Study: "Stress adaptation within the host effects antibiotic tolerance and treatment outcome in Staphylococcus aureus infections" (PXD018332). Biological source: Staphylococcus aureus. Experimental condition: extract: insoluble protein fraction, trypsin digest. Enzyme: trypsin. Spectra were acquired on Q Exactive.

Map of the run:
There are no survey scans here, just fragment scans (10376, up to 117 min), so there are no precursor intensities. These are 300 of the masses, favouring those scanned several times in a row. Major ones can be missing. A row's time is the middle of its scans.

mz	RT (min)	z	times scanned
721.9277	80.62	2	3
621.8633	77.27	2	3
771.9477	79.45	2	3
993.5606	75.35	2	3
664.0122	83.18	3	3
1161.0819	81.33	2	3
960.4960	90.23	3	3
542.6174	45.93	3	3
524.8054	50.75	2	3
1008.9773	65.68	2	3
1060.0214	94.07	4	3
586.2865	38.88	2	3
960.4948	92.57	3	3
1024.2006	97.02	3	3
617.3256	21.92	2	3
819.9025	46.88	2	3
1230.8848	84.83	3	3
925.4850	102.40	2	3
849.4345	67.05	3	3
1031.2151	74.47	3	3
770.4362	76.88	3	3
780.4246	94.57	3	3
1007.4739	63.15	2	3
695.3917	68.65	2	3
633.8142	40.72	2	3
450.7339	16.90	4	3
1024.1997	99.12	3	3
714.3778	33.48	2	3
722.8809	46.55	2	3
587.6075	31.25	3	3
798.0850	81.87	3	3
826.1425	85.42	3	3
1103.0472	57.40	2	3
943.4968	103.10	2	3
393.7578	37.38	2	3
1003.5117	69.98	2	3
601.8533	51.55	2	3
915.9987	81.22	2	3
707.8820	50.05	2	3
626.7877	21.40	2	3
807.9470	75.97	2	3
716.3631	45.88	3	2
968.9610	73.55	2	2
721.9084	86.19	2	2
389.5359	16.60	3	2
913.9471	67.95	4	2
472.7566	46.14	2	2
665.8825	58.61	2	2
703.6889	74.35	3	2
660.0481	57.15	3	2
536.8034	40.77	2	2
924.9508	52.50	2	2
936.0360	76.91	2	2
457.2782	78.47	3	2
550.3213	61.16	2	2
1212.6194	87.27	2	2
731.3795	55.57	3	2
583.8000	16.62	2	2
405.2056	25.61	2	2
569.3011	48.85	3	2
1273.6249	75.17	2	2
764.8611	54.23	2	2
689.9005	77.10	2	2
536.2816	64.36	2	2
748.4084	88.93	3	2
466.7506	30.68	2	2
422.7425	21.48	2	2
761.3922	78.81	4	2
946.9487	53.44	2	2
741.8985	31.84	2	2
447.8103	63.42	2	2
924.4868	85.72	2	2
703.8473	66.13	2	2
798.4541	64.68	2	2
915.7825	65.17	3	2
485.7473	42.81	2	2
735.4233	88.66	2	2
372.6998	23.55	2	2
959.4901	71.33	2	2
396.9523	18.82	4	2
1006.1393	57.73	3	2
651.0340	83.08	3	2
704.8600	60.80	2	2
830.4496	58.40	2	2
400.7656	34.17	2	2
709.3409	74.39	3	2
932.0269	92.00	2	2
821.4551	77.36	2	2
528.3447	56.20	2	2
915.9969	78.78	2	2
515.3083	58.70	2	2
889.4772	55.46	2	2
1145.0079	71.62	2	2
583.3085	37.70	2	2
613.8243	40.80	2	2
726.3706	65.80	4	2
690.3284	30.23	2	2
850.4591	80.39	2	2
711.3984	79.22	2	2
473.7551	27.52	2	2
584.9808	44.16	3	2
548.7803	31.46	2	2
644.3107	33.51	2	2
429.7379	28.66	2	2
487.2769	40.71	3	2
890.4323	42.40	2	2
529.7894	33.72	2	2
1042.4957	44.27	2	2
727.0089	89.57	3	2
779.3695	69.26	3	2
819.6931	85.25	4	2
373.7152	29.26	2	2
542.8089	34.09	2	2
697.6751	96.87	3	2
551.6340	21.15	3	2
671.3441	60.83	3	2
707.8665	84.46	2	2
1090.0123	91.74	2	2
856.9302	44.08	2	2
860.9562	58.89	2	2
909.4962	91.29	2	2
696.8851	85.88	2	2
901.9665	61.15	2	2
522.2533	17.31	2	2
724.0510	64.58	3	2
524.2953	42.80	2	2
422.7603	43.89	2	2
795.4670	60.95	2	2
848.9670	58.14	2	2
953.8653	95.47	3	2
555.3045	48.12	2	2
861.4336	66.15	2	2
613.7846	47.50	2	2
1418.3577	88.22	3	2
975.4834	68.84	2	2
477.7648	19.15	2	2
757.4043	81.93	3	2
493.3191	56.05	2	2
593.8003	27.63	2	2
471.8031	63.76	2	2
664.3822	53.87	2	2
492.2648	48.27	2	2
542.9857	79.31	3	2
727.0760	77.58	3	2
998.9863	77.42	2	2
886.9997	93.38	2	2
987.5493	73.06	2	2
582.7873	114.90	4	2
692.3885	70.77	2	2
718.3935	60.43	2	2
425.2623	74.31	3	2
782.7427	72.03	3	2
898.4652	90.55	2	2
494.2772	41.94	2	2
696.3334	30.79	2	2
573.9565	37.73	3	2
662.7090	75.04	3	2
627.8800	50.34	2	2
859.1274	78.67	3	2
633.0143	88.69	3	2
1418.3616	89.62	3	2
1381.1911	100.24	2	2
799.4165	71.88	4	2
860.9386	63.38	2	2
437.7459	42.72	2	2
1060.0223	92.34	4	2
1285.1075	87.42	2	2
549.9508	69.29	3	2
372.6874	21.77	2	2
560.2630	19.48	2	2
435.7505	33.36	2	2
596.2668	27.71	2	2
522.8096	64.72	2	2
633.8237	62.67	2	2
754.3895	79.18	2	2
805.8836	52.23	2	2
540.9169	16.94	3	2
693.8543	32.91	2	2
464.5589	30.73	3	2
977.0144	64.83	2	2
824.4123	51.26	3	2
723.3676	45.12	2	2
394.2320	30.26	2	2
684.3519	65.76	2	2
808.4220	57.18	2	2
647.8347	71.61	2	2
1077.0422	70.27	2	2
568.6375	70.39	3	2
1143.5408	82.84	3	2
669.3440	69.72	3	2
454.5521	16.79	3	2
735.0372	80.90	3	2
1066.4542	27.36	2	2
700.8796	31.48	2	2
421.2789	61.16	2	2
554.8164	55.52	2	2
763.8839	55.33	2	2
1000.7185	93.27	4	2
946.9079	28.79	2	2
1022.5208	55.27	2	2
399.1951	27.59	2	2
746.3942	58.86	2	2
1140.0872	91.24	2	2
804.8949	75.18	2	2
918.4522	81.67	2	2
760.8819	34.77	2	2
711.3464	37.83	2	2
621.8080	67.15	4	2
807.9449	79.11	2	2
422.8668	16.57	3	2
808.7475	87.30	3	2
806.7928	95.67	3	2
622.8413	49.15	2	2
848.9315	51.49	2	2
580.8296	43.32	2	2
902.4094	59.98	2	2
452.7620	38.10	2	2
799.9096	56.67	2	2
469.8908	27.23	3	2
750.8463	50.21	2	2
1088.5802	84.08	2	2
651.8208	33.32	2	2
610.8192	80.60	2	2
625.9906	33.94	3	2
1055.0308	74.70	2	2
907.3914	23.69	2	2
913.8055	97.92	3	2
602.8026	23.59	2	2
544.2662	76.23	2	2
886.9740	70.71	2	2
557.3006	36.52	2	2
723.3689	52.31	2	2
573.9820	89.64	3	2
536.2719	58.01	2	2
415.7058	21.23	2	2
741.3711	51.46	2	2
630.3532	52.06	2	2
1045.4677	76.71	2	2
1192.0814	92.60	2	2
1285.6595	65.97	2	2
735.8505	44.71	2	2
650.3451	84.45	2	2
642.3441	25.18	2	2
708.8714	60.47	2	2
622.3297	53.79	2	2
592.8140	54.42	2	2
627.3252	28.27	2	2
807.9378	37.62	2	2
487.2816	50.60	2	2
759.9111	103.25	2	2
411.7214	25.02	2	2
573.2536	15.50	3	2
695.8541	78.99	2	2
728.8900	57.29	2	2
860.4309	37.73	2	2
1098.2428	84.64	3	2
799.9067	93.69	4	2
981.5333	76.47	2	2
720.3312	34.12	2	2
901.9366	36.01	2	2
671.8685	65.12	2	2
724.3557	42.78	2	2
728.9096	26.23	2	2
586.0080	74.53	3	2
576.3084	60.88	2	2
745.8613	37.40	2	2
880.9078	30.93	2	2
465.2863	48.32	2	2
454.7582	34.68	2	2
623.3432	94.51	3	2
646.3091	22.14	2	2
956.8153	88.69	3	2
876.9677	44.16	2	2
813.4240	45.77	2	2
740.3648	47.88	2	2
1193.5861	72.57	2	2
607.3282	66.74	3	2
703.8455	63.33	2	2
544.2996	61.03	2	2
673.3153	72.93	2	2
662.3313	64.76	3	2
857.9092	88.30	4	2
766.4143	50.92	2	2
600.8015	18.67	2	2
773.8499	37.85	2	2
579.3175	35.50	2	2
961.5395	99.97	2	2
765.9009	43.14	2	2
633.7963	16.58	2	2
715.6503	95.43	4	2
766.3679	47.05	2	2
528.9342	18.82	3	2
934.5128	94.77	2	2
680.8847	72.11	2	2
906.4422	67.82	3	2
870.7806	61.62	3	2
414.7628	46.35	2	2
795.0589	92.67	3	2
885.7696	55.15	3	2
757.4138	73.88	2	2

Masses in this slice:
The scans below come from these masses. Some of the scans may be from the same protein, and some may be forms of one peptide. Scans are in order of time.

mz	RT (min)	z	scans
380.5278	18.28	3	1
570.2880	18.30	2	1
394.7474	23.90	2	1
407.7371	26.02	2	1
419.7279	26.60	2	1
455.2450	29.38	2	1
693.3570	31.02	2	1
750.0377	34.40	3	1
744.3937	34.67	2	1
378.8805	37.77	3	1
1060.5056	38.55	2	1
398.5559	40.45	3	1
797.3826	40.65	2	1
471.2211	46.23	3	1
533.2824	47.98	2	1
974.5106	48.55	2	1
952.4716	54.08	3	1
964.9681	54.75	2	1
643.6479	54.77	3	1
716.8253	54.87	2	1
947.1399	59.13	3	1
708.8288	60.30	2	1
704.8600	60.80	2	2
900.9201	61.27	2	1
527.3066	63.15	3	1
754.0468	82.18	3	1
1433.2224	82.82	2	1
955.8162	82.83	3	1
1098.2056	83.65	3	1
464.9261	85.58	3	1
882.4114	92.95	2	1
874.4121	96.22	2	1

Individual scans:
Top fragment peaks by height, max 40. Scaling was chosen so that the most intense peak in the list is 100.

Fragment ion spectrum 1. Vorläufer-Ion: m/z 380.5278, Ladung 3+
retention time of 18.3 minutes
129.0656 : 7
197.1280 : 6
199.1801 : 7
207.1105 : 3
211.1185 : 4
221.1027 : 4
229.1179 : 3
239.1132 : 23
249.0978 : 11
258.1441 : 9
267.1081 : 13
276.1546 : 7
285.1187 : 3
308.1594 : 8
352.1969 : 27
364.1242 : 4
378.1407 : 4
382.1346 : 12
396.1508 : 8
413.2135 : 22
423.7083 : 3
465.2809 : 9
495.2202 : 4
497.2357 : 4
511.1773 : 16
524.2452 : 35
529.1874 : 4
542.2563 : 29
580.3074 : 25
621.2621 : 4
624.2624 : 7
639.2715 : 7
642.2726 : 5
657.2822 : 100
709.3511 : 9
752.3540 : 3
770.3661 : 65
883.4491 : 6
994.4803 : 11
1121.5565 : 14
Proposed sequence: QQILDEHEK (confidence 0.99)
From: DNA-directed RNA polymerase subunit beta' (rpoC, P60284)
Fragment ions:
207.1105	y3++
229.1179	internal LD
239.1132	b2-H2O
249.0978	internal EH-H2O
258.1441	y2-H2O
267.1081	internal EH
276.1546	y2
352.1969	b3-H2O
364.1242	internal DEH-H2O
378.1407	internal EHE-H2O
382.1346	internal DEH
396.1508	internal EHE
413.2135	y3
423.7083	b7-H2O++
465.2809	b4-H2O
495.2202	internal LDEH
497.2357	b8++
511.1773	internal DEHE
524.2452	y4-H2O
542.2563	y4
580.3074	b5-H2O
639.2715	y5-H2O
657.2822	y5
709.3511	b6-H2O
752.3540	y6-H2O
770.3661	y6
883.4491	y7
994.4803	y8-NH3

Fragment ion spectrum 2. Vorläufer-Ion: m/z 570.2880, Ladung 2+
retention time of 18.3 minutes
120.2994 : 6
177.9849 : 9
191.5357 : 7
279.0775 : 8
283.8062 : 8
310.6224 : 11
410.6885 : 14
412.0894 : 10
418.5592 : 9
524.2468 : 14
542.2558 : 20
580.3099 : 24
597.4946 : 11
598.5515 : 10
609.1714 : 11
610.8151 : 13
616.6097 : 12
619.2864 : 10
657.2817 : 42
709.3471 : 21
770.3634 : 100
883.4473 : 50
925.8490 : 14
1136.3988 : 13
Same neutral mass as scan 1, in a different charge state and at about the same time. Shared peaks include scan 1's y4, y5, y6 and y7.
Proposed sequence: QQILDEHEK (confidence 0.99)
From: DNA-directed RNA polymerase subunit beta' (rpoC, P60284)
Fragment ions:
524.2468	y4-H2O
542.2558	y4
580.3099	b5-H2O
657.2817	y5
709.3471	b6-H2O
770.3634	y6
883.4473	y7

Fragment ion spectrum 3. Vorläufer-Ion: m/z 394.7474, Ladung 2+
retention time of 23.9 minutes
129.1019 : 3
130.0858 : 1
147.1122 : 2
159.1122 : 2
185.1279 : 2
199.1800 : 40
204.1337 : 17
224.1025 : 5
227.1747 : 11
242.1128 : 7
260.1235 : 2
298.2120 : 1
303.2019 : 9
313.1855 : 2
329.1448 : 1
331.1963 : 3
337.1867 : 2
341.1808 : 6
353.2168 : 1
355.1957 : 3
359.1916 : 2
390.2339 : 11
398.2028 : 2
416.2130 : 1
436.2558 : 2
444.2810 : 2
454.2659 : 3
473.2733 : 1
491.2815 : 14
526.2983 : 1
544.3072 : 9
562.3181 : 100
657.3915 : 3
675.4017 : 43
Proposed sequence: ILATSVGK (confidence 0.99)
From: DNA-directed RNA polymerase subunit beta' (rpoC, P60284)
Fragment ions:
129.1019	y1-H2O
130.0858	y1-NH3
147.1122	y1
185.1279	internal LA
199.1800	a2
204.1337	y2
227.1747	b2
242.1128	internal ATS-H2O
260.1235	internal ATS
298.2120	b3
303.2019	y3
359.1916	internal ATSV
390.2339	y4
473.2733	y5-H2O
491.2815	y5
544.3072	y6-H2O
562.3181	y6
657.3915	y7-H2O
675.4017	y7

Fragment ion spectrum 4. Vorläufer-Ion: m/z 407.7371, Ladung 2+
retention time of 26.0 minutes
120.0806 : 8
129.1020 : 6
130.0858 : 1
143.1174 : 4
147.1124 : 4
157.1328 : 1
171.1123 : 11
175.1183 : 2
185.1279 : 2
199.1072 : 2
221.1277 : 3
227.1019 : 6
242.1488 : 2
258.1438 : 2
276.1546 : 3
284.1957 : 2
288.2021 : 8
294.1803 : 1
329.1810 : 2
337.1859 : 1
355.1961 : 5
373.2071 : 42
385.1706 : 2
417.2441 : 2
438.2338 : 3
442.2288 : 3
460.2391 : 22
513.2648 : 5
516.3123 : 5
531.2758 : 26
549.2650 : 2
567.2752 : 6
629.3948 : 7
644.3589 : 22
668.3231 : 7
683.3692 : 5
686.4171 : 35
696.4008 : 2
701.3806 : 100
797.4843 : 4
Proposed sequence: IGLASPEK (confidence 0.99)
From: DNA-directed RNA polymerase subunit beta' (rpoC, P60284)
Fragment ions:
129.1020	y1-H2O
130.0858	y1-NH3
143.1174	a2
147.1124	y1
157.1328	internal LA-CO
171.1123	b2
185.1279	internal LA
199.1072	internal PE-CO
227.1019	internal PE
242.1488	internal GLA
258.1438	y2-H2O
276.1546	y2
284.1957	b3
329.1810	internal GLAS
355.1961	y3-H2O
373.2071	y3
385.1706	internal ASPE
442.2288	y4-H2O
460.2391	y4
513.2648	y5-H2O
531.2758	y5
644.3589	y6
683.3692	y7-H2O
701.3806	y7
Likely also present: KGLVEIR, charge 2, m/z 407.76; its peaks: y1 175.1183, y2 288.2021, y3 417.2441, y4 516.3123, y5 629.3948, y6 686.4171

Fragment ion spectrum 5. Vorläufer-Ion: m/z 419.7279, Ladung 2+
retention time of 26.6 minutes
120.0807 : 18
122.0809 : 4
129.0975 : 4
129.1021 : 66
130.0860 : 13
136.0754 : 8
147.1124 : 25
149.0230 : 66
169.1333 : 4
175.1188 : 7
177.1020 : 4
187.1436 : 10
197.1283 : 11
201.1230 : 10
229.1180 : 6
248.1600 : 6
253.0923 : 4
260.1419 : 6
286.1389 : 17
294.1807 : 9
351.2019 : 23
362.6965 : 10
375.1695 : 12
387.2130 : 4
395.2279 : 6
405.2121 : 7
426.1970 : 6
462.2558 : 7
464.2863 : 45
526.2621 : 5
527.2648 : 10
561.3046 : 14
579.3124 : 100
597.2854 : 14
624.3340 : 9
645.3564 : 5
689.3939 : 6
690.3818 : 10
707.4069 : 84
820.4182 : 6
Proposed sequence: MKDLGFK (confidence 0.99)
From: DNA-directed RNA polymerase subunit beta' (rpoC, P60284)
Fragment ions:
120.0807	imm(F)
129.1021	y1-H2O
130.0860	y1-NH3
147.1124	y1
201.1230	internal DL-CO
229.1180	internal DL
260.1419	b2
286.1389	internal DLG
294.1807	y2
351.2019	y3
375.1695	b3
464.2863	y4
527.2648	b5-H2O
561.3046	y5-H2O
579.3124	y5
689.3939	y6-H2O
690.3818	y6-NH3
707.4069	y6

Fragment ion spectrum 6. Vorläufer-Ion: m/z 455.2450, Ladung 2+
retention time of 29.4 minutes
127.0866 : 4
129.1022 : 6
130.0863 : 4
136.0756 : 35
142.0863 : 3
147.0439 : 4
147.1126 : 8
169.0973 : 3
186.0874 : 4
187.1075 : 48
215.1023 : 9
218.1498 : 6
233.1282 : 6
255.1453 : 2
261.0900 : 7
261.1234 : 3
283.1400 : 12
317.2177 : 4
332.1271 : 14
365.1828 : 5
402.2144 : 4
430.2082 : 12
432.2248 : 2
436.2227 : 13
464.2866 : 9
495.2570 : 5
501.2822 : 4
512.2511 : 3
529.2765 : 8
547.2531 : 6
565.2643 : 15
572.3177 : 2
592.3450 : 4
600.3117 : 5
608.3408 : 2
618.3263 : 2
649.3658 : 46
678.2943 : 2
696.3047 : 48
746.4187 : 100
Proposed sequence: YPGQFVAK (confidence 0.99)
From: DNA-directed RNA polymerase subunit beta' (rpoC, P60284)
Fragment ions:
129.1022	y1-H2O
130.0863	y1-NH3
136.0756	imm(Y)
147.1126	y1
186.0874	internal GQ
218.1498	y2
233.1282	a2
261.1234	b2
283.1400	internal PGQ
317.2177	y3
430.2082	internal PGQF
432.2248	internal GQFV
464.2866	y4
529.2765	internal PGQFV
592.3450	y5
600.3117	internal PGQFVA
649.3658	y6
746.4187	y7

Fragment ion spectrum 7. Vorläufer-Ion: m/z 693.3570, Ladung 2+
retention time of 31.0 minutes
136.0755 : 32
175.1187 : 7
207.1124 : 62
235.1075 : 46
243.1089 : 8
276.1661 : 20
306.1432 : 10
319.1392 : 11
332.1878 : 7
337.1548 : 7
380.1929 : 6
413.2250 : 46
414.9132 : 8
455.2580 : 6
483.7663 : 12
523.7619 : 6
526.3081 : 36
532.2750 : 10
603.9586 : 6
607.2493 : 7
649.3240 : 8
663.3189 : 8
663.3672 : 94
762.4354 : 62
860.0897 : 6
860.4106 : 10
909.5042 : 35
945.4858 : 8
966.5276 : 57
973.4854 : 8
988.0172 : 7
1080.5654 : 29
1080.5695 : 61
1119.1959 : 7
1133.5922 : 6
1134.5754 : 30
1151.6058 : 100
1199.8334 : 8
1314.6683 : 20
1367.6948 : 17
Proposed sequence: AYANGFVHLHTR (confidence 0.99)
From: DNA-directed RNA polymerase subunit beta' (rpoC, P60284)
Fragment ions:
136.0755	imm(Y)
175.1187	y1
207.1124	a2
235.1075	b2
243.1089	internal ANG
276.1661	y2
306.1432	b3
319.1392	internal NGF
413.2250	y3
455.2580	y7++
483.7663	y8++
526.3081	y4
532.2750	y9-NH3++
607.2493	b6-NH3
649.3240	y11-NH3++
663.3672	y5
762.4354	y6
860.4106	b8
909.5042	y7
966.5276	y8
973.4854	b9
1080.5695	y9
1133.5922	y10-H2O
1134.5754	y10-NH3
1151.6058	y10
1314.6683	y11

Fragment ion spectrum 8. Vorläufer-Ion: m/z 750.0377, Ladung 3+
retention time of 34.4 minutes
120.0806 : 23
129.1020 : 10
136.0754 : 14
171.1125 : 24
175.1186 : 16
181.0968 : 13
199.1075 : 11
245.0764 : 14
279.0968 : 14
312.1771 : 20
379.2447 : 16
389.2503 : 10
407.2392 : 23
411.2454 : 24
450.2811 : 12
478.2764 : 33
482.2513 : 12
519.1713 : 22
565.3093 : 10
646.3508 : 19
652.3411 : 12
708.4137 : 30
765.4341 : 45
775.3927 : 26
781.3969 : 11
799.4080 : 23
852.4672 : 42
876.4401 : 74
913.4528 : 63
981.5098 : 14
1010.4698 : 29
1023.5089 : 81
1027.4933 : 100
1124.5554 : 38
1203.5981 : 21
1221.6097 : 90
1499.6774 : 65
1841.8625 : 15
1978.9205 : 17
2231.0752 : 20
Proposed sequence: IGVHASSFNNPTFTEEQNKK (confidence 0.99)
From: DNA-directed RNA polymerase subunit beta' (rpoC, P60284)
Fragment ions:
120.0806	imm(F)
129.1020	y1-H2O
171.1125	b2
181.0968	internal PT-H2O
199.1075	internal PT
379.2447	a4
389.2503	y3
407.2392	b4
450.2811	a5
478.2764	b5
565.3093	b6
646.3508	y5
652.3411	b7
775.3927	y6
781.3969	b8-H2O
799.4080	b8
876.4401	y7
913.4528	b9
1010.4698	b10-NH3
1023.5089	y8
1027.4933	b10
1124.5554	b11
1203.5981	y10-H2O
1221.6097	y10
1841.8625	y16
1978.9205	y17

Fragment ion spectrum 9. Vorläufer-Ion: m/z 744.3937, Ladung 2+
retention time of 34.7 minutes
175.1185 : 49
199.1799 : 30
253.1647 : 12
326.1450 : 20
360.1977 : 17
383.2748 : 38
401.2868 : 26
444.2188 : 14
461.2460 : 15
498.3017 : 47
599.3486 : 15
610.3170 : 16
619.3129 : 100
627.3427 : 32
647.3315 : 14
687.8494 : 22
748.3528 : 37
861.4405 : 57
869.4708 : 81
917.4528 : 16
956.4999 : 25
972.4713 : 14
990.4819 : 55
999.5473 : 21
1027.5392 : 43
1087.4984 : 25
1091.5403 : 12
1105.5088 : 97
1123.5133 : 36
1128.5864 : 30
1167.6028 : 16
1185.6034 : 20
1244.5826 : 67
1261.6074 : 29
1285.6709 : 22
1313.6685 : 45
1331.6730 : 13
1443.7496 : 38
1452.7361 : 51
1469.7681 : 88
Proposed sequence: LLRDELESATGQR (confidence 0.99)
From: DNA-directed RNA polymerase subunit beta' (rpoC, P60284)
Fragment ions:
175.1185	y1
199.1799	a2
360.1977	y3
383.2748	b3
444.2188	y4-NH3
461.2460	y4
498.3017	b4
599.3486	a5
610.3170	b5-NH3
619.3129	y6
627.3427	b5
687.8494	y12++
748.3528	y7
861.4405	y8
869.4708	b7
956.4999	b8
972.4713	y9-H2O
990.4819	y9
999.5473	a9
1027.5392	b9
1087.4984	y10-H2O
1105.5088	y10
1128.5864	b10
1167.6028	b11-H2O
1185.6034	b11
1244.5826	y11-NH3
1261.6074	y11
1285.6709	a12
1313.6685	b12

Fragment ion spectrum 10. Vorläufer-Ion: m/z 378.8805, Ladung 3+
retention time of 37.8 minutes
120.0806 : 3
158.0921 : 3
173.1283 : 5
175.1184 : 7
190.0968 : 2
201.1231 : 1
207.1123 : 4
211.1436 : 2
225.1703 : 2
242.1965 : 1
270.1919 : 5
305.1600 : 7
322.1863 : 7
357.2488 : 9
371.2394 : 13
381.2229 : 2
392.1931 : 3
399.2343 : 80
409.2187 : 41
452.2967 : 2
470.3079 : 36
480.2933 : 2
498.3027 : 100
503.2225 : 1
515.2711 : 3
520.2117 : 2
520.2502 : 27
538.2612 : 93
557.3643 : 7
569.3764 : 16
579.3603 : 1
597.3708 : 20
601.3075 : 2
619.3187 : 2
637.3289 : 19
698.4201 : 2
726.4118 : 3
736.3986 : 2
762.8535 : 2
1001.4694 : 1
Proposed sequence: RLEVVESFR (confidence 0.99)
From: DNA-directed RNA polymerase subunit beta' (rpoC, P60284)
Fragment ions:
120.0806	imm(F)
158.0921	y1-NH3
175.1184	y1
242.1965	a2
270.1919	b2
305.1600	y2-NH3
322.1863	y2
371.2394	a3
381.2229	b3-H2O
392.1931	y3-NH3
399.2343	b3
409.2187	y3
470.3079	a4
480.2933	b4-H2O
498.3027	b4
520.2502	y4-H2O
538.2612	y4
569.3764	a5
579.3603	b5-H2O
597.3708	b5
619.3187	y5-H2O
637.3289	y5
698.4201	a6
726.4118	b6
736.3986	y6

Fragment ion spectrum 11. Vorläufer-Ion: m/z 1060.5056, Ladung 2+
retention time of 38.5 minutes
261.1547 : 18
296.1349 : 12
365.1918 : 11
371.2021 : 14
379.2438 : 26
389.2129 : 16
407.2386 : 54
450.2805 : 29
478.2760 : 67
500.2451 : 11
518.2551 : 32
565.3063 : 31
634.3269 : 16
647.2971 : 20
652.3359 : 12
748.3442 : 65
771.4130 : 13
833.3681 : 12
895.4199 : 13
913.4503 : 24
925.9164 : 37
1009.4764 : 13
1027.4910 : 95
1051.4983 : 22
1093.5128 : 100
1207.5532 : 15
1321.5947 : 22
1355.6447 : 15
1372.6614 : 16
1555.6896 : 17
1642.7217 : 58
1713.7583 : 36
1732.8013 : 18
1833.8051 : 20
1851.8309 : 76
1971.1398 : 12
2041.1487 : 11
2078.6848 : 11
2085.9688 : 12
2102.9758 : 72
Compared with scan 8, the neutral mass is about 128.09 Da lighter. The peaks in common include that scan's b4, b5, b6, b7, b9 and b10. Moved by the same mass: scan 8's y3 to 261.1547 (y2 here), y5 to 518.2551 (y4 here), y6 to 647.2971 (y5 here), y7 to 748.3442 (y6 here), y8 to 895.4199 (y7 here).
Proposed sequence: IGVHASSFNNPTFTEEQNK (confidence 0.99)
From: DNA-directed RNA polymerase subunit beta' (rpoC, P60284)
Fragment ions:
261.1547	y2
296.1349	internal HAS
365.1918	internal GVHA
371.2021	y3-H2O
379.2438	a4
389.2129	y3
407.2386	b4
450.2805	a5
478.2760	b5
500.2451	y4-H2O
518.2551	y4
565.3063	b6
634.3269	b7-H2O
647.2971	y5
652.3359	b7
748.3442	y6
895.4199	y7
913.4503	b9
925.9164	y16++
1009.4764	b10-H2O
1027.4910	b10
1051.4983	precursor-H2O++
1093.5128	y9
1207.5532	y10
1321.5947	y11
1355.6447	b13-NH3
1372.6614	b13
1555.6896	y13
1642.7217	y14
1713.7583	y15
1833.8051	y16-NH3

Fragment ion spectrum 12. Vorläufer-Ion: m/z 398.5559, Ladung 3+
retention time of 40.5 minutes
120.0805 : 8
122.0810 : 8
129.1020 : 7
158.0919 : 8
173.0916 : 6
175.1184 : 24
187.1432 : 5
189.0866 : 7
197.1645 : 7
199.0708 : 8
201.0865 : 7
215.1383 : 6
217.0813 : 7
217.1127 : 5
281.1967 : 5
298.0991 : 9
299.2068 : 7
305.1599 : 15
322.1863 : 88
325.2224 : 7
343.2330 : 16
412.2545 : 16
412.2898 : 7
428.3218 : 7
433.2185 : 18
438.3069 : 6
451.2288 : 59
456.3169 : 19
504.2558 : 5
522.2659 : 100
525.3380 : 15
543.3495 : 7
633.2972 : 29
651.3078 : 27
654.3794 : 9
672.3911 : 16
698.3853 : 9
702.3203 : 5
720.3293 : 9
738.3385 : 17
Proposed sequence: KTLLSEAEFR (confidence 0.99)
From: DNA-directed RNA polymerase subunit beta' (rpoC, P60284)
Fragment ions:
120.0805	imm(F)
158.0919	y1-NH3
173.0916	internal EA-CO
175.1184	y1
187.1432	internal TL-CO
189.0866	internal SE-CO
199.0708	internal SE-H2O
201.0865	internal EA
215.1383	internal TL
217.0813	internal SE
217.1127	y3-H2O++
305.1599	y2-NH3
322.1863	y2
325.2224	b3-H2O
343.2330	b3
428.3218	a4
433.2185	y3-H2O
438.3069	b4-H2O
451.2288	y3
456.3169	b4
504.2558	y4-H2O
522.2659	y4
525.3380	b5-H2O
543.3495	b5
633.2972	y5-H2O
651.3078	y5
654.3794	b6-H2O
672.3911	b6
720.3293	y6-H2O
738.3385	y6

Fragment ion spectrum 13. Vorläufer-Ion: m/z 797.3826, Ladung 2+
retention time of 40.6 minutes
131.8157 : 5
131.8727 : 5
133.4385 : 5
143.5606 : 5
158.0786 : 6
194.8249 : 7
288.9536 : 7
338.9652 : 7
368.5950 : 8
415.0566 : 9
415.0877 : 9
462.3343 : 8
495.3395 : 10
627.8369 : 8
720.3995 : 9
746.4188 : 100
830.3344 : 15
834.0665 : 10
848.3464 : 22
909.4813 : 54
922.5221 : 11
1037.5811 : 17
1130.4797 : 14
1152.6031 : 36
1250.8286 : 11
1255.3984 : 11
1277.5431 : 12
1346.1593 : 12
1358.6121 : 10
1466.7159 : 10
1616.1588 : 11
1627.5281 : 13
Proposed sequence: DYYDKYPGQFVAK (confidence 0.99)
From: DNA-directed RNA polymerase subunit beta' (rpoC, P60284)
Fragment ions:
746.4188	y7
830.3344	b6-H2O
848.3464	b6
909.4813	y8
1037.5811	y9
1130.4797	b9
1152.6031	y10
1277.5431	b10
1358.6121	b11-H2O

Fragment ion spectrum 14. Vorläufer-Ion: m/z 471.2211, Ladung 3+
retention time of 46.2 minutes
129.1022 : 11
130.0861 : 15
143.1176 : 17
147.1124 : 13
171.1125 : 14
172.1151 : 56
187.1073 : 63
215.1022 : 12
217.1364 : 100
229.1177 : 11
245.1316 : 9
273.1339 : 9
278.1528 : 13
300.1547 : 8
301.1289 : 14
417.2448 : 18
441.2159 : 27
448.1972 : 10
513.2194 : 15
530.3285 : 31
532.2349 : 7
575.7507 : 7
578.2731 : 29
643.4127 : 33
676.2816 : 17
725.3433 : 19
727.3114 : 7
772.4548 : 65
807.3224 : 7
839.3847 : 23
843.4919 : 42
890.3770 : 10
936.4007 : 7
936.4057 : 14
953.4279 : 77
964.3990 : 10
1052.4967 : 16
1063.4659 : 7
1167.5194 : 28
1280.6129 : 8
Proposed sequence: MIDVNNFHYMK (confidence 0.99)
From: DNA-directed RNA polymerase subunit beta' (rpoC, P60284)
Fragment ions:
129.1022	y1-H2O
130.0861	y1-NH3
147.1124	y1
187.1073	internal DV-CO
215.1022	internal DV
217.1364	a2
229.1177	internal ID
245.1316	b2
273.1339	internal HY-CO
278.1528	y2
301.1289	internal HY
441.2159	y3
448.1972	internal FHY
513.2194	internal NNFH
575.7507	y9-NH3++
578.2731	y4
725.3433	y5
839.3847	y6
936.4057	y7-NH3
953.4279	y7
1052.4967	y8
1167.5194	y9
1280.6129	y10

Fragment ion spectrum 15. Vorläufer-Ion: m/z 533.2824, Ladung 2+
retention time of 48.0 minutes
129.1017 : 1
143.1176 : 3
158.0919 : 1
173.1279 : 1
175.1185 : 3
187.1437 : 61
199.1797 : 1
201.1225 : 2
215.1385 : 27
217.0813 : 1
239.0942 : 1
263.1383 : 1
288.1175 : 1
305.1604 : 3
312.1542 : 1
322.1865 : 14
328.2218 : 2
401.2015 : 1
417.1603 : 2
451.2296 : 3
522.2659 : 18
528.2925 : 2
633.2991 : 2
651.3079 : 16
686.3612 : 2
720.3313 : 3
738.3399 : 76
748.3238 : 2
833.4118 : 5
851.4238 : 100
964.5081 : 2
Relative to scan 12, the neutral mass is about 128.10 Da lighter. Recurring here: that scan's y1, y2, y3, y4, y5 and y6. Moved by the same mass: that scan's b3 to 215.1385 (b2 here), b4 to 328.2218 (b3 here).
Proposed sequence: TLLSEAEFR (confidence 0.99)
From: DNA-directed RNA polymerase subunit beta' (rpoC, P60284)
Fragment ions:
158.0919	y1-NH3
173.1279	internal LS-CO
175.1185	y1
187.1437	a2
201.1225	internal LS
215.1385	b2
217.0813	internal SE
288.1175	internal SEA
305.1604	y2-NH3
322.1865	y2
328.2218	b3
401.2015	internal LSEA
417.1603	internal SEAE
451.2296	y3
522.2659	y4
633.2991	y5-H2O
651.3079	y5
720.3313	y6-H2O
738.3399	y6
833.4118	y7-H2O
851.4238	y7
964.5081	y8

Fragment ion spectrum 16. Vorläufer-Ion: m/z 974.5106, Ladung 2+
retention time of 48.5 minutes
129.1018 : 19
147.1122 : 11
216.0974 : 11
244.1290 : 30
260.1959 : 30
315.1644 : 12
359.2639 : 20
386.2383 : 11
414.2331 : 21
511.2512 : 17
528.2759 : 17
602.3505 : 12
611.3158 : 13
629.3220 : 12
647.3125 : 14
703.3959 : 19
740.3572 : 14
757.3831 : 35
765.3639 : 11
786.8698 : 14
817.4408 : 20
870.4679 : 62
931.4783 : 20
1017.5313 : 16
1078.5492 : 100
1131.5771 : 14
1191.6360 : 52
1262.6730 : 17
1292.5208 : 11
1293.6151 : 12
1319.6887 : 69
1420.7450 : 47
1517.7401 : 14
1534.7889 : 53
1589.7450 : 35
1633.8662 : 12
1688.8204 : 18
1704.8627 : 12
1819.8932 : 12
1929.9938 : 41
Proposed sequence: KDAVNTGAIFNNTNEVLK (confidence 0.99)
From: DNA-directed RNA polymerase subunit beta' (rpoC, P60284)
Fragment ions:
129.1018	y1-H2O
147.1122	y1
216.0974	internal NT
244.1290	b2
260.1959	y2
315.1644	b3
359.2639	y3
386.2383	a4
414.2331	b4
511.2512	b5-NH3
528.2759	b5
602.3505	y5
611.3158	b6-H2O
629.3220	b6
703.3959	y6
740.3572	b8-NH3
757.3831	b8
786.8698	b15-NH3++
817.4408	y7
870.4679	b9
931.4783	y8
1017.5313	b10
1078.5492	y9
1131.5771	b11
1191.6360	y10
1262.6730	y11
1319.6887	y12
1420.7450	y13
1517.7401	y14-NH3
1534.7889	y14
1589.7450	b15
1633.8662	y15
1688.8204	b16
1704.8627	y16
1819.8932	y17

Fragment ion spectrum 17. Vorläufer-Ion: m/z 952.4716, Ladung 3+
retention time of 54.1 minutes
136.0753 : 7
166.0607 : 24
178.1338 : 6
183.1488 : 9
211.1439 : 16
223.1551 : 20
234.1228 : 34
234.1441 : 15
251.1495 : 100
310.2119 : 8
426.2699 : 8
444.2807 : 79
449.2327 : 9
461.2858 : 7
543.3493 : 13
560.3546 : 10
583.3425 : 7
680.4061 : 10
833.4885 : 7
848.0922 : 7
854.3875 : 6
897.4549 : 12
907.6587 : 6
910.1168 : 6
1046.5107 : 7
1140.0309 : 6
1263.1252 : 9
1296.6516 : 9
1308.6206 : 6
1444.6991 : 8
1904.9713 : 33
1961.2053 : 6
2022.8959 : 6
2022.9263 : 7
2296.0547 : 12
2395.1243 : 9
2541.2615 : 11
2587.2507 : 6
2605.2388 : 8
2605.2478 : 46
Proposed sequence: LHPLVTTAYNADFDGDQM[Oxidation]AVHVPLSK (confidence 0.90)
From: DNA-directed RNA polymerase subunit beta' (rpoC, P60284)
Fragment ions:
136.0753	imm(Y)
183.1488	internal PL-CO
211.1439	internal PL
223.1551	a2
234.1441	y2
251.1495	b2
310.2119	internal PLV
426.2699	y4-H2O
444.2807	y4
461.2858	b4
543.3493	y5
560.3546	b5
583.3425	internal PLVTTA
680.4061	y6
833.4885	b8
1140.0309	y21-NH3++
1296.6516	b12
2022.9263	y18
2296.0547	y21
2395.1243	y22
2541.2615	y24-CH4SO
2587.2507	y24-H2O
2605.2388	b24-NH3
2605.2478	y24

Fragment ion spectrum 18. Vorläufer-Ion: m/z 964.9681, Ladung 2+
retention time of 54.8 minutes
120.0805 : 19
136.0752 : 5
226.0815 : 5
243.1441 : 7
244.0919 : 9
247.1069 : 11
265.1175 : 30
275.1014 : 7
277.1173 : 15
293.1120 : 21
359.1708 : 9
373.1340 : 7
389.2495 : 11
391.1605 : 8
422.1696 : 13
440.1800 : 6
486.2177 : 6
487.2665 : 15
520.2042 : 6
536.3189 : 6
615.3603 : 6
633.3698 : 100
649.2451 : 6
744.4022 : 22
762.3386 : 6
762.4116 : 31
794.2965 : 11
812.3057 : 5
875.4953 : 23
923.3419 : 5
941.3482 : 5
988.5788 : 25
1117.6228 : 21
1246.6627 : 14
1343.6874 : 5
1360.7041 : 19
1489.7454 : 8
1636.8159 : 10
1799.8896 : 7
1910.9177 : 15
Proposed sequence: EYFENEELIEPFNKK (confidence 0.99)
From: DNA-directed RNA polymerase subunit beta' (rpoC, P60284)
Fragment ions:
120.0805	imm(F)
136.0752	imm(Y)
226.0815	internal EN-H2O
243.1441	internal NK
244.0919	internal EN
265.1175	a2
275.1014	b2-H2O
277.1173	internal FE
293.1120	b2
359.1708	internal PFN
373.1340	internal ENE
389.2495	y3
391.1605	internal FEN
422.1696	b3-H2O
440.1800	b3
486.2177	internal NEEL
487.2665	internal PFNK
520.2042	internal FENE
536.3189	y4
633.3698	y5
744.4022	y6-H2O
762.4116	y6
794.2965	b6-H2O
812.3057	b6
875.4953	y7
923.3419	b7-H2O
941.3482	b7
988.5788	y8
1117.6228	y9
1246.6627	y10
1343.6874	y11-NH3
1360.7041	y11
1489.7454	y12
1636.8159	y13
1799.8896	y14

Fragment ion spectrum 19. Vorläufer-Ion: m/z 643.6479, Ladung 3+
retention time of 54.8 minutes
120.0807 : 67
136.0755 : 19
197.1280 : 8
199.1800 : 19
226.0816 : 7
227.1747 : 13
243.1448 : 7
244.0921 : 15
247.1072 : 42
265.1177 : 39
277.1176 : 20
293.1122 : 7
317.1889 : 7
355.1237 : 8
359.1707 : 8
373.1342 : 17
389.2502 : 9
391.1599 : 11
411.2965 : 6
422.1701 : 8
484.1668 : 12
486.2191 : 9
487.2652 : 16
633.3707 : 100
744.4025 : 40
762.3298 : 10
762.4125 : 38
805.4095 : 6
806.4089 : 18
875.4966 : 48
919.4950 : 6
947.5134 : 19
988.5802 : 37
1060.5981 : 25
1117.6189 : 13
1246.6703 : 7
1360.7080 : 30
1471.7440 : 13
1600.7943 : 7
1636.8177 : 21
Same neutral mass as scan 18, in a different charge state and at about the same time. Recurring here: scan 18's y5, y6, y7, y8, y9, y10, y11 and y13.
Proposed sequence: EYFENEELIEPFNKK (confidence 0.99)
From: DNA-directed RNA polymerase subunit beta' (rpoC, P60284)
Fragment ions:
120.0807	imm(F)
136.0755	imm(Y)
199.1800	internal LI-CO
226.0816	internal EN-H2O
227.1747	internal LI
243.1448	internal NK
244.0921	internal EN
265.1177	a2
277.1176	internal FE
293.1122	b2
317.1889	y5++
355.1237	internal ENE-H2O
359.1707	internal PFN
373.1342	internal ENE
389.2502	y3
391.1599	internal FEN
422.1701	b3-H2O
486.2191	internal NEEL
487.2652	internal PFNK
633.3707	y5
744.4025	y6-H2O
762.4125	y6
875.4966	y7
988.5802	y8
1117.6189	y9
1246.6703	y10
1360.7080	y11
1471.7440	y12-H2O
1636.8177	y13

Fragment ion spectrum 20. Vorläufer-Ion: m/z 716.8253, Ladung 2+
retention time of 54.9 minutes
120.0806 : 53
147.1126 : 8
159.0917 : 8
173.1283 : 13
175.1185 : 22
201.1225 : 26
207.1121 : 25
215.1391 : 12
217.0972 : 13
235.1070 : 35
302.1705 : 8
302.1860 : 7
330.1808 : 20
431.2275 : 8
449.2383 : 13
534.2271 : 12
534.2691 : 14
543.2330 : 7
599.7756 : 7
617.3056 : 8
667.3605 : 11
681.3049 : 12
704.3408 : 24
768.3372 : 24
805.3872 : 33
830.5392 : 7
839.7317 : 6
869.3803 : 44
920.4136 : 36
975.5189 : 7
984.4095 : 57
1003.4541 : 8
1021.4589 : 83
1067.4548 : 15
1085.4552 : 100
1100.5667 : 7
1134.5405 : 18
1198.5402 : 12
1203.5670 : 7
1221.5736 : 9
Proposed sequence: FSITDTSM[Oxidation]MLDR (confidence 0.95)
From: DNA-directed RNA polymerase subunit beta' (rpoC, P60284)
Fragment ions:
120.0806	imm(F)
173.1283	internal SI-CO
175.1185	y1
201.1225	internal SI
207.1121	a2
215.1391	internal IT
217.0972	b2-H2O
235.1070	b2
302.1705	internal SIT
330.1808	b3-H2O
431.2275	b4-H2O
449.2383	b4
534.2271	y9-H2O++
534.2691	y4
543.2330	y9++
599.7756	y10++
617.3056	y5-CH4SO
681.3049	y5
704.3408	y6-CH4SO
768.3372	y6
805.3872	y7-CH4SO
869.3803	y7
920.4136	y8-CH4SO
984.4095	y8
1021.4589	y9-CH4SO
1067.4548	y9-H2O
1085.4552	y9
1134.5405	y10-CH4SO
1198.5402	y10
1221.5736	y11-CH4SO

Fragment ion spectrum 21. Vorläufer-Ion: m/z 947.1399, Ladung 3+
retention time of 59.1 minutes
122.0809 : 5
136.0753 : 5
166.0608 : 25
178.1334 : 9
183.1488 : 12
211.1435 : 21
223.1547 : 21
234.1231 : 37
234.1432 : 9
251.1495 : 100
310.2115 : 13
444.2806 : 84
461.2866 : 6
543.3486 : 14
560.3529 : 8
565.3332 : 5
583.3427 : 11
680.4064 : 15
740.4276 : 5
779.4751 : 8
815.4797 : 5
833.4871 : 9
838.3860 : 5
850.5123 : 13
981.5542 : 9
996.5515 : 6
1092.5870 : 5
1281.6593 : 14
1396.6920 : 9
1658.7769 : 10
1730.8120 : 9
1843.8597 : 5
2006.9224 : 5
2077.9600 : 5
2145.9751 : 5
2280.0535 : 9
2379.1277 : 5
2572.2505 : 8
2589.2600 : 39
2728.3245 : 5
Against scan 17, the neutral mass is about 16.00 Da lighter. Recurring here: that scan's b2, b4, b5, b8, y2, y4, y5 and y6. Shifted by that mass: that scan's y18 to 2006.9224, y21 to 2280.0535, y22 to 2379.1277, y24 to 2589.2600.
Proposed sequence: LHPLVTTAYNADFDGDQMAVHVPLSK (confidence 0.99)
From: DNA-directed RNA polymerase subunit beta' (rpoC, P60284)
Fragment ions:
136.0753	imm(Y)
183.1488	internal PL-CO
211.1435	internal PL
223.1547	a2
234.1432	y2
251.1495	b2
310.2115	internal PLV
444.2806	y4
461.2866	b4
543.3486	y5
560.3529	b5
583.3427	internal PLVTTA
680.4064	y6
779.4751	y7
815.4797	b8-H2O
833.4871	b8
850.5123	y8
981.5542	y9
996.5515	b9
1092.5870	b10-H2O
1281.6593	y12
1396.6920	y13
1658.7769	y15
1730.8120	b16
1843.8597	y17
2006.9224	y18
2077.9600	y19
2280.0535	y21
2379.1277	y22
2572.2505	y24-NH3
2589.2600	y24

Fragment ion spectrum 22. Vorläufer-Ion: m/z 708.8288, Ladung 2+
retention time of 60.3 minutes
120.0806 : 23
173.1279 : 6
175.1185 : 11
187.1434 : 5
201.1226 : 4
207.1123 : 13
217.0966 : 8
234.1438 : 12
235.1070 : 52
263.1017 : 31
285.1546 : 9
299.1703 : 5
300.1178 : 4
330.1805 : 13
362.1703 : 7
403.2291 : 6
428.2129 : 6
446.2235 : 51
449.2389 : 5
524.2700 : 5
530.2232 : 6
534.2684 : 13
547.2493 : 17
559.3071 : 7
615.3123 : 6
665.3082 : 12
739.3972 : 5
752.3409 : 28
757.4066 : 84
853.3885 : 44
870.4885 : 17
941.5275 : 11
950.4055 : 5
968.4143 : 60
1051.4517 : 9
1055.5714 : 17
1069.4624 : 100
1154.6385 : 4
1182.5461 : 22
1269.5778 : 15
Compared with scan 20, this peptide measures about 15.99 Da lighter. The peaks in common include scan 20's b2, b4, y1 and y4. Moved by the same mass: that scan's y7 to 853.3885, y8 to 968.4143, y9 to 1069.4624, y10 to 1182.5461.
Proposed sequence: FSITDTSMMLDR (confidence 0.99)
From: DNA-directed RNA polymerase subunit beta' (rpoC, P60284)
Fragment ions:
120.0806	imm(F)
173.1279	internal SI-CO
175.1185	y1
201.1226	internal SI
207.1123	a2
217.0966	b2-H2O
235.1070	b2
330.1805	b3-H2O
403.2291	y3
449.2389	b4
534.2684	y4
665.3082	b6
752.3409	b7
853.3885	y7
950.4055	y8-H2O
968.4143	y8
1051.4517	y9-H2O
1069.4624	y9
1182.5461	y10
1269.5778	y11
Likely also present: DFVNALPTLPDSK, charge 2, m/z 708.87; its peaks: y2 234.1438, b2 263.1017, b3 362.1703, y4 446.2235, b5 547.2493, y5 559.3071, y7 757.4066, y8 870.4885, y9 941.5275, y10 1055.5714, y11 1154.6385

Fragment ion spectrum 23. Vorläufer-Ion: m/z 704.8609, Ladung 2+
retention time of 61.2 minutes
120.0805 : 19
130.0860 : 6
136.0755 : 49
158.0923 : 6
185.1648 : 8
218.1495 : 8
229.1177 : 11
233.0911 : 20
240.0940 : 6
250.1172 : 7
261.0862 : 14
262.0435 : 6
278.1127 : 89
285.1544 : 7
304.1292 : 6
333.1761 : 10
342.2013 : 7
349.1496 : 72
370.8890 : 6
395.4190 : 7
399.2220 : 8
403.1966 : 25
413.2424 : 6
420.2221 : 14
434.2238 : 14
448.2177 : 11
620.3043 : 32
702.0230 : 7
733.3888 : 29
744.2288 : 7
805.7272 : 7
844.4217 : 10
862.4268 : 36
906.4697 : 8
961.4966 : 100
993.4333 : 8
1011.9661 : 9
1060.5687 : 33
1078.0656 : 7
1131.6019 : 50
Proposed sequence: YNAVVEIWTDAK (confidence 0.99)
From: DNA-directed RNA polymerase subunit beta' (rpoC, P60284)
Fragment ions:
130.0860	y1-NH3
136.0755	imm(Y)
218.1495	y2
229.1177	internal VE
250.1172	a2
261.0862	b2-NH3
278.1127	b2
285.1544	internal NAV
333.1761	y3
342.2013	internal VEI
349.1496	b3
399.2220	internal AVVE
420.2221	a4
434.2238	y4
448.2177	b4
620.3043	y5
733.3888	y6
844.4217	y7-H2O
862.4268	y7
961.4966	y8
1060.5687	y9
1131.6019	y10

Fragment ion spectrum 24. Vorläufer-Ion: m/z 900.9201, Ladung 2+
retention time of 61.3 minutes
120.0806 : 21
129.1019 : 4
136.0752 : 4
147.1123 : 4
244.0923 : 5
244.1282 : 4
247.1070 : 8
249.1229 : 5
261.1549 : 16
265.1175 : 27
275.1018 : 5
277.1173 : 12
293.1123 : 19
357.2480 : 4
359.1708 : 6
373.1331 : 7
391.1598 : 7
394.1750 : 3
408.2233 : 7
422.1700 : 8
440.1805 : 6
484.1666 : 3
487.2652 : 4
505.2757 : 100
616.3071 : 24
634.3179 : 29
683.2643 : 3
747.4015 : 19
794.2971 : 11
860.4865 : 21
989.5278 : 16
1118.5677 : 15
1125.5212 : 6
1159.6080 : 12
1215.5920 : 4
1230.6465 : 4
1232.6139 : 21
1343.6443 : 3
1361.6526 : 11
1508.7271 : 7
Compared with scan 18, this peptide measures about 128.10 Da lighter. The peaks in common include scan 18's b2 and b3. Shifted by that mass: that scan's y3 to 261.1549 (y2 here), y4 to 408.2233 (y3 here), y5 to 505.2757 (y4 here), y6 to 634.3179 (y5 here), y7 to 747.4015 (y6 here).
Proposed sequence: EYFENEELIEPFNK (confidence 0.99)
From: DNA-directed RNA polymerase subunit beta' (rpoC, P60284)
Fragment ions:
120.0806	imm(F)
129.1019	y1-H2O
136.0752	imm(Y)
147.1123	y1
244.0923	internal EN
244.1282	y2-NH3
249.1229	internal FE-CO
261.1549	y2
265.1175	a2
275.1018	b2-H2O
277.1173	internal FE
293.1123	b2
359.1708	internal PFN
373.1331	internal ENE
391.1598	internal FEN
408.2233	y3
422.1700	b3-H2O
440.1805	b3
487.2652	y4-H2O
505.2757	y4
616.3071	y5-H2O
634.3179	y5
683.2643	b5
747.4015	y6
794.2971	b6-H2O
860.4865	y7
989.5278	y8
1118.5677	y9
1215.5920	y10-NH3
1232.6139	y10
1343.6443	y11-H2O
1361.6526	y11
1508.7271	y12

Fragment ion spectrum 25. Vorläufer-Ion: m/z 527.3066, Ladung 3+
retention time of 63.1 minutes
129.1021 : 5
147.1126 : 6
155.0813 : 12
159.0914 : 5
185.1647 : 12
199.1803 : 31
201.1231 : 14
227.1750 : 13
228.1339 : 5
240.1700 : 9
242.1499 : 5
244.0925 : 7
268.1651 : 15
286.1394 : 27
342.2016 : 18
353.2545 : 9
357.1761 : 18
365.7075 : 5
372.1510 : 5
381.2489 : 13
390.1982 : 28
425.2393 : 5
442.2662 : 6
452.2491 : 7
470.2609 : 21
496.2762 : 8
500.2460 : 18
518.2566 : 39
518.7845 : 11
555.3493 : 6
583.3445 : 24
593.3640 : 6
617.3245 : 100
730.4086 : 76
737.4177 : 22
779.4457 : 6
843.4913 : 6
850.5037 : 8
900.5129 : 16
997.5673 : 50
Proposed sequence: LLDLGAPGIIVQNEK (confidence 0.99)
From: DNA-directed RNA polymerase subunit beta' (rpoC, P60284)
Fragment ions:
129.1021	y1-H2O
147.1126	y1
155.0813	internal PG
199.1803	a2
227.1750	b2
228.1339	internal VQ
242.1499	internal LGA
244.0925	internal NE
268.1651	internal PGI
286.1394	internal DLG
342.2016	b3
357.1761	internal DLGA
365.7075	y6++
372.1510	internal QNE
381.2489	internal PGII
390.1982	y3
500.2460	y4-H2O
518.2566	y4
555.3493	a6
583.3445	b6
617.3245	y5
730.4086	y6
737.4177	b8
843.4913	y7
850.5037	b9
900.5129	y8
997.5673	y9

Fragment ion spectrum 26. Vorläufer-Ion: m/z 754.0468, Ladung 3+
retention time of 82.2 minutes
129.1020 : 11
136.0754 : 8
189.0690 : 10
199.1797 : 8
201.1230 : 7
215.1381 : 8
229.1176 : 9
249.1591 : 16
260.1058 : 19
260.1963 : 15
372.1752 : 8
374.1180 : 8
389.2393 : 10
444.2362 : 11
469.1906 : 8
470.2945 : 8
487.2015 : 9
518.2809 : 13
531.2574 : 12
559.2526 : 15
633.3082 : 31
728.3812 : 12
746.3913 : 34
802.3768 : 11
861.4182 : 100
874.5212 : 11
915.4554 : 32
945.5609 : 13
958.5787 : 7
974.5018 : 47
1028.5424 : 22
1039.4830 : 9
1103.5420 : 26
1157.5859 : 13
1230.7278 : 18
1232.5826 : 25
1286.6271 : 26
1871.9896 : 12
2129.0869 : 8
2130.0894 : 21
Proposed sequence: MGAEGIKDLLEEIDLDEELK (confidence 0.99)
From: DNA-directed RNA polymerase subunit beta' (rpoC, P60284)
Fragment ions:
129.1020	y1-H2O
189.0690	b2
201.1230	internal DL-CO
229.1176	internal DL
260.1058	b3
260.1963	y2
372.1752	internal LEE
374.1180	internal DEE
389.2393	y3
470.2945	internal IKDL
487.2015	internal EEID
518.2809	y4
531.2574	a6
559.2526	b6
633.3082	y5
728.3812	y6-H2O
746.3913	y6
802.3768	b8
861.4182	y7
915.4554	b9
974.5018	y8
1028.5424	b10
1103.5420	y9
1157.5859	b11
1232.5826	y10
1286.6271	b12
1871.9896	y16
2129.0869	y19
2130.0894	y19 isotope

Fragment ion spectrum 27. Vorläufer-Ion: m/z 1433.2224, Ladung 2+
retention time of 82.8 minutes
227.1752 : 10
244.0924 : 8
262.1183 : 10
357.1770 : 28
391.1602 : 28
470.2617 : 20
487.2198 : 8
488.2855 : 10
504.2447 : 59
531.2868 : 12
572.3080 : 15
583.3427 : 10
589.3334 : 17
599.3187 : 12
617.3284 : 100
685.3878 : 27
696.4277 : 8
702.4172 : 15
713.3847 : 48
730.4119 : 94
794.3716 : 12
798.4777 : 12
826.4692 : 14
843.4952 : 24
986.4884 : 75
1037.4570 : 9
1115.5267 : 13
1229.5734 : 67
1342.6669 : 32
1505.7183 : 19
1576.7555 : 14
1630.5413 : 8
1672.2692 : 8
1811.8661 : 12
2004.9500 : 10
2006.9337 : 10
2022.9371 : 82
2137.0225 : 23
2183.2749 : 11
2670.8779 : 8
Proposed sequence: IIFNEIIPDSFAYINEPTQENLER (confidence 0.99)
From: DNA-directed RNA polymerase subunit beta' (rpoC, P60284)
Fragment ions:
227.1752	b2
244.0924	internal NE
262.1183	internal FN
357.1770	internal NEI
391.1602	internal FNE
470.2617	internal NEII
488.2855	b4
504.2447	internal IFNE
531.2868	y4
589.3334	a5
599.3187	b5-H2O
617.3284	b5
702.4172	a6
713.3847	b6-NH3
730.4119	b6
826.4692	b7-NH3
843.4952	b7
986.4884	y8
1115.5267	y9
1229.5734	y10
1342.6669	y11
1505.7183	y12
1576.7555	y13
2022.9371	y17

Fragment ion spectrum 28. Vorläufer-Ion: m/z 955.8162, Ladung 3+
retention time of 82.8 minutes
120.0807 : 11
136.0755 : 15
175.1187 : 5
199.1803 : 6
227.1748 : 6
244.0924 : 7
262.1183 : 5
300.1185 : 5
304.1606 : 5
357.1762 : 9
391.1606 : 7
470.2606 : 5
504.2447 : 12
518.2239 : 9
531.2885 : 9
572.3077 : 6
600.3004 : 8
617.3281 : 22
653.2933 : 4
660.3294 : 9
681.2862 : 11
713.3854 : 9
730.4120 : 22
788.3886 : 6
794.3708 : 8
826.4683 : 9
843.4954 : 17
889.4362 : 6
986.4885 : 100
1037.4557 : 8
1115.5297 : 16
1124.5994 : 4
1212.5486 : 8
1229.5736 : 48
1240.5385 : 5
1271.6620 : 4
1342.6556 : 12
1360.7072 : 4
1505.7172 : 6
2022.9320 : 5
The same neutral mass as scan 27, at another charge and at about the same time. Shared peaks include scan 27's b7, y4, y8, y9, y10, y11, y12 and y17.
Proposed sequence: IIFNEIIPDSFAYINEPTQENLER (confidence 0.99)
From: DNA-directed RNA polymerase subunit beta' (rpoC, P60284)
Fragment ions:
120.0807	imm(F)
136.0755	imm(Y)
175.1187	y1
199.1803	a2
227.1748	b2
244.0924	internal NE
262.1183	internal FN
300.1185	internal PDS
304.1606	y2
357.1762	internal NEI
391.1606	internal FNE
470.2606	internal NEII
504.2447	internal IFNE
518.2239	internal PDSFA
531.2885	y4
600.3004	b5-NH3
617.3281	b5
660.3294	y5
681.2862	internal PDSFAY
713.3854	b6-NH3
730.4120	b6
788.3886	y6
826.4683	b7-NH3
843.4954	b7
889.4362	y7
986.4885	y8
1115.5297	y9
1124.5994	b10-H2O
1212.5486	y10-NH3
1229.5736	y10
1271.6620	b11-H2O
1342.6556	y11
1360.7072	b12
1505.7172	y12
2022.9320	y17

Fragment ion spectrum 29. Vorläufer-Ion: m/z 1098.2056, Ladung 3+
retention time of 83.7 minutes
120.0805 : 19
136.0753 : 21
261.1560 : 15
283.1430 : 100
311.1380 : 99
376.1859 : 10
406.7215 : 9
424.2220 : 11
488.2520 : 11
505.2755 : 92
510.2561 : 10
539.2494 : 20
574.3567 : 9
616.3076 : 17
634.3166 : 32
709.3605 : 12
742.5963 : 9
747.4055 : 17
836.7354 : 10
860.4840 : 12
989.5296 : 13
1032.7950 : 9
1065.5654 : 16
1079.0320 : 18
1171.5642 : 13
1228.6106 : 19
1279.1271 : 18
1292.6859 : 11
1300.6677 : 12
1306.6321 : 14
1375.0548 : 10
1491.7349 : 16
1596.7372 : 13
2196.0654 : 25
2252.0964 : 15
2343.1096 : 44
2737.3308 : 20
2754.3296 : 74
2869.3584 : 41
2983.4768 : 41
Against scan 24, the neutral mass is about 1491.77 Da heavier. Recurring here: scan 24's y2, y4, y5, y6, y7 and y8.
Proposed sequence: YFIDPTTLGEGGLKEYFENEELIEPFNK (confidence 0.90)
From: DNA-directed RNA polymerase subunit beta' (rpoC, P60284)
Fragment ions:
120.0805	imm(F)
136.0753	imm(Y)
261.1560	y2
283.1430	a2
311.1380	b2
376.1859	internal FID
424.2220	b3
488.2520	y4-NH3
505.2755	y4
539.2494	b4
616.3076	y5-H2O
634.3166	y5
747.4055	y6
860.4840	y7
989.5296	y8
1171.5642	y20++
1491.7349	y26++
2737.3308	y24-NH3
2754.3296	y24
2869.3584	y25

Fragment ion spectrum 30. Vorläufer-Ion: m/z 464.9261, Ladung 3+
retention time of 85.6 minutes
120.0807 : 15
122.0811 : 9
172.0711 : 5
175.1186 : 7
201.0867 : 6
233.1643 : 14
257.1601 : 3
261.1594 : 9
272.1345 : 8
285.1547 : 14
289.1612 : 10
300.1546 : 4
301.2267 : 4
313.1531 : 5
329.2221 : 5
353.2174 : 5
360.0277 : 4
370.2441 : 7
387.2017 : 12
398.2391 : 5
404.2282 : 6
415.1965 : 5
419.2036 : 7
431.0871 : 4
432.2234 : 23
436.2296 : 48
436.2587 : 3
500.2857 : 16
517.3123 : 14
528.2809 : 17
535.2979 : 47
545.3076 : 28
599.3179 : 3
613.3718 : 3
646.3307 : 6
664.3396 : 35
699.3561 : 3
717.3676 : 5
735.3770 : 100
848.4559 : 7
Proposed sequence: FLGNIIAEVFNR (confidence 0.99)
From: DNA-directed RNA polymerase subunit beta' (rpoC, P60284)
Fragment ions:
120.0807	imm(F)
172.0711	internal GN
175.1186	y1
201.0867	internal AE
233.1643	a2
261.1594	b2
272.1345	y2-NH3
285.1547	internal LGN
289.1612	y2
300.1546	internal AEV
398.2391	internal LGNI
404.2282	a4
415.1965	b4-NH3
419.2036	y3-NH3
432.2234	b4
436.2296	y3
517.3123	a5
528.2809	b5-NH3
535.2979	y4
545.3076	b5
646.3307	y5-H2O
664.3396	y5
717.3676	y6-H2O
735.3770	y6
848.4559	y7

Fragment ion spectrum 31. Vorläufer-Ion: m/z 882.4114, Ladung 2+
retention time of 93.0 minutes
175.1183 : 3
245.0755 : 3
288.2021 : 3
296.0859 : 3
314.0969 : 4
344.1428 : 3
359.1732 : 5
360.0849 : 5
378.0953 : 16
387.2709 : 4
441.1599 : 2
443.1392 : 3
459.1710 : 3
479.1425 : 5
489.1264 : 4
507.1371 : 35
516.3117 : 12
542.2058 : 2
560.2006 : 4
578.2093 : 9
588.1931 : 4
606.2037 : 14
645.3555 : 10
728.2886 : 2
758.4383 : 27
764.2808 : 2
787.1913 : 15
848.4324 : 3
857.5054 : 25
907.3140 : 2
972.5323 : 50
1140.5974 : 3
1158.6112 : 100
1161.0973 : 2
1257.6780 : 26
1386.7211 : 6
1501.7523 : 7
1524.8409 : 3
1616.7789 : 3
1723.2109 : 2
Proposed sequence: M[Oxidation]DDEVWDVLEEVIR (confidence 0.99)
From: DNA-directed RNA polymerase subunit beta' (rpoC, P60284)
Fragment ions:
175.1183	y1
245.0755	internal DE
288.2021	y2
314.0969	b3-CH4SO
344.1428	internal DEV
360.0849	b3-H2O
378.0953	b3
387.2709	y3
443.1392	b4-CH4SO
459.1710	internal DDEV
479.1425	a4
489.1264	b4-H2O
507.1371	b4
516.3117	y4
542.2058	b5-CH4SO
578.2093	a5
588.1931	b5-H2O
606.2037	b5
645.3555	y5
728.2886	b6-CH4SO
758.4383	y6
857.5054	y7
907.3140	b7
972.5323	y8
1140.5974	y9-H2O
1158.6112	y9
1257.6780	y10
1386.7211	y11
1501.7523	y12
1616.7789	y13

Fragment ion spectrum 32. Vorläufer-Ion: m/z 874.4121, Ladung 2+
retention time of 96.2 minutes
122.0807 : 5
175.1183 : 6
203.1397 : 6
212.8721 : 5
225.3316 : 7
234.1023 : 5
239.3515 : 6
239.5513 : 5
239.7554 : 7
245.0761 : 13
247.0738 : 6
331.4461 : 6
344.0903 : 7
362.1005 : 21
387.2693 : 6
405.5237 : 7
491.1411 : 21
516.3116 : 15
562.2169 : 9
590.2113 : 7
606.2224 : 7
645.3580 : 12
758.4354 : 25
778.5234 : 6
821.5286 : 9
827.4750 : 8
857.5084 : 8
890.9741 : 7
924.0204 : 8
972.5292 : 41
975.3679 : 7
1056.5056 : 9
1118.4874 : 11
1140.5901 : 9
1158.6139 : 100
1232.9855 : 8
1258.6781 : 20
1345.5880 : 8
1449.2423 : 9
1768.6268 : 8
Relative to scan 31, this peptide measures about 16.00 Da lighter. Shared peaks include scan 31's y1, y3, y4, y5, y6, y7, y8 and y9. Shifted by that mass: scan 31's b3 to 362.1005, b4 to 491.1411, b5 to 590.2113.
Proposed sequence: MDDEVWDVLEEVIR (confidence 0.99)
From: DNA-directed RNA polymerase subunit beta' (rpoC, P60284)
Fragment ions:
175.1183	y1
245.0761	internal DE
247.0738	b2
344.0903	b3-H2O
362.1005	b3
387.2693	y3
491.1411	b4
516.3116	y4
562.2169	a5
590.2113	b5
645.3580	y5
758.4354	y6
857.5084	y7
972.5292	y8
1140.5901	y9-H2O
1158.6139	y9

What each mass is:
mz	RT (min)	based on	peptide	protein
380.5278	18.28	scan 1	QQILDEHEK	rpoC
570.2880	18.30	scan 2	QQILDEHEK	rpoC
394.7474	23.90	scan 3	ILATSVGK	rpoC
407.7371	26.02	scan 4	IGLASPEK	rpoC
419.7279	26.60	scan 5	MKDLGFK	rpoC
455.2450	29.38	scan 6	YPGQFVAK	rpoC
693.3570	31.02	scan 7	AYANGFVHLHTR	rpoC
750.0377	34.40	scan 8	IGVHASSFNNPTFTEEQNKK	rpoC
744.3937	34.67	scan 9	LLRDELESATGQR	rpoC
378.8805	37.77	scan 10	RLEVVESFR	rpoC
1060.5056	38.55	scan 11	IGVHASSFNNPTFTEEQNK	rpoC
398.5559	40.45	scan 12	KTLLSEAEFR	rpoC
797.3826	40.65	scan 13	DYYDKYPGQFVAK	rpoC
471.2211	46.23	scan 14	MIDVNNFHYMK	rpoC
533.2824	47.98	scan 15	TLLSEAEFR	rpoC
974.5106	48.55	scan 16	KDAVNTGAIFNNTNEVLK	rpoC
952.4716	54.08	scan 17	LHPLVTTAYNADFDGDQM[Oxidation]AVHVPLSK	rpoC
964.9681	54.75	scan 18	EYFENEELIEPFNKK	rpoC
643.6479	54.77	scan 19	EYFENEELIEPFNKK	rpoC
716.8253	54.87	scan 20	FSITDTSM[Oxidation]MLDR	rpoC
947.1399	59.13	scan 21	LHPLVTTAYNADFDGDQMAVHVPLSK	rpoC
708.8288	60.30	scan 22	FSITDTSMMLDR	rpoC
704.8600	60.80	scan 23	YNAVVEIWTDAK	rpoC
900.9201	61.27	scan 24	EYFENEELIEPFNK	rpoC
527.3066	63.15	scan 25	LLDLGAPGIIVQNEK	rpoC
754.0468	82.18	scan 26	MGAEGIKDLLEEIDLDEELK	rpoC
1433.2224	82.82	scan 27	IIFNEIIPDSFAYINEPTQENLER	rpoC
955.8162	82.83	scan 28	IIFNEIIPDSFAYINEPTQENLER	rpoC
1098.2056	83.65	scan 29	YFIDPTTLGEGGLKEYFENEELIEPFNK	rpoC
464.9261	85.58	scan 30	FLGNIIAEVFNR	rpoC
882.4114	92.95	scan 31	M[Oxidation]DDEVWDVLEEVIR	rpoC
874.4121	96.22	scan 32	MDDEVWDVLEEVIR	rpoC

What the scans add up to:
- Scans 1, 2, 3, 4, 5, 6, 7, 8, 9, 10, 11, 12, 13, 14, 15, 16, 17, 18, 19, 20, 21, 22, 23, 24, 25, 26, 27, 28, 29, 30, 31 and 32: 26 peptides of DNA-directed RNA polymerase subunit beta' (rpoC, P60284). These scans cover residues 1-19, 147-202, 209-217, 271-285, 393-406, 438-463, 507-588, 594-653, 674-682 and 702-713 of its 1207 residues.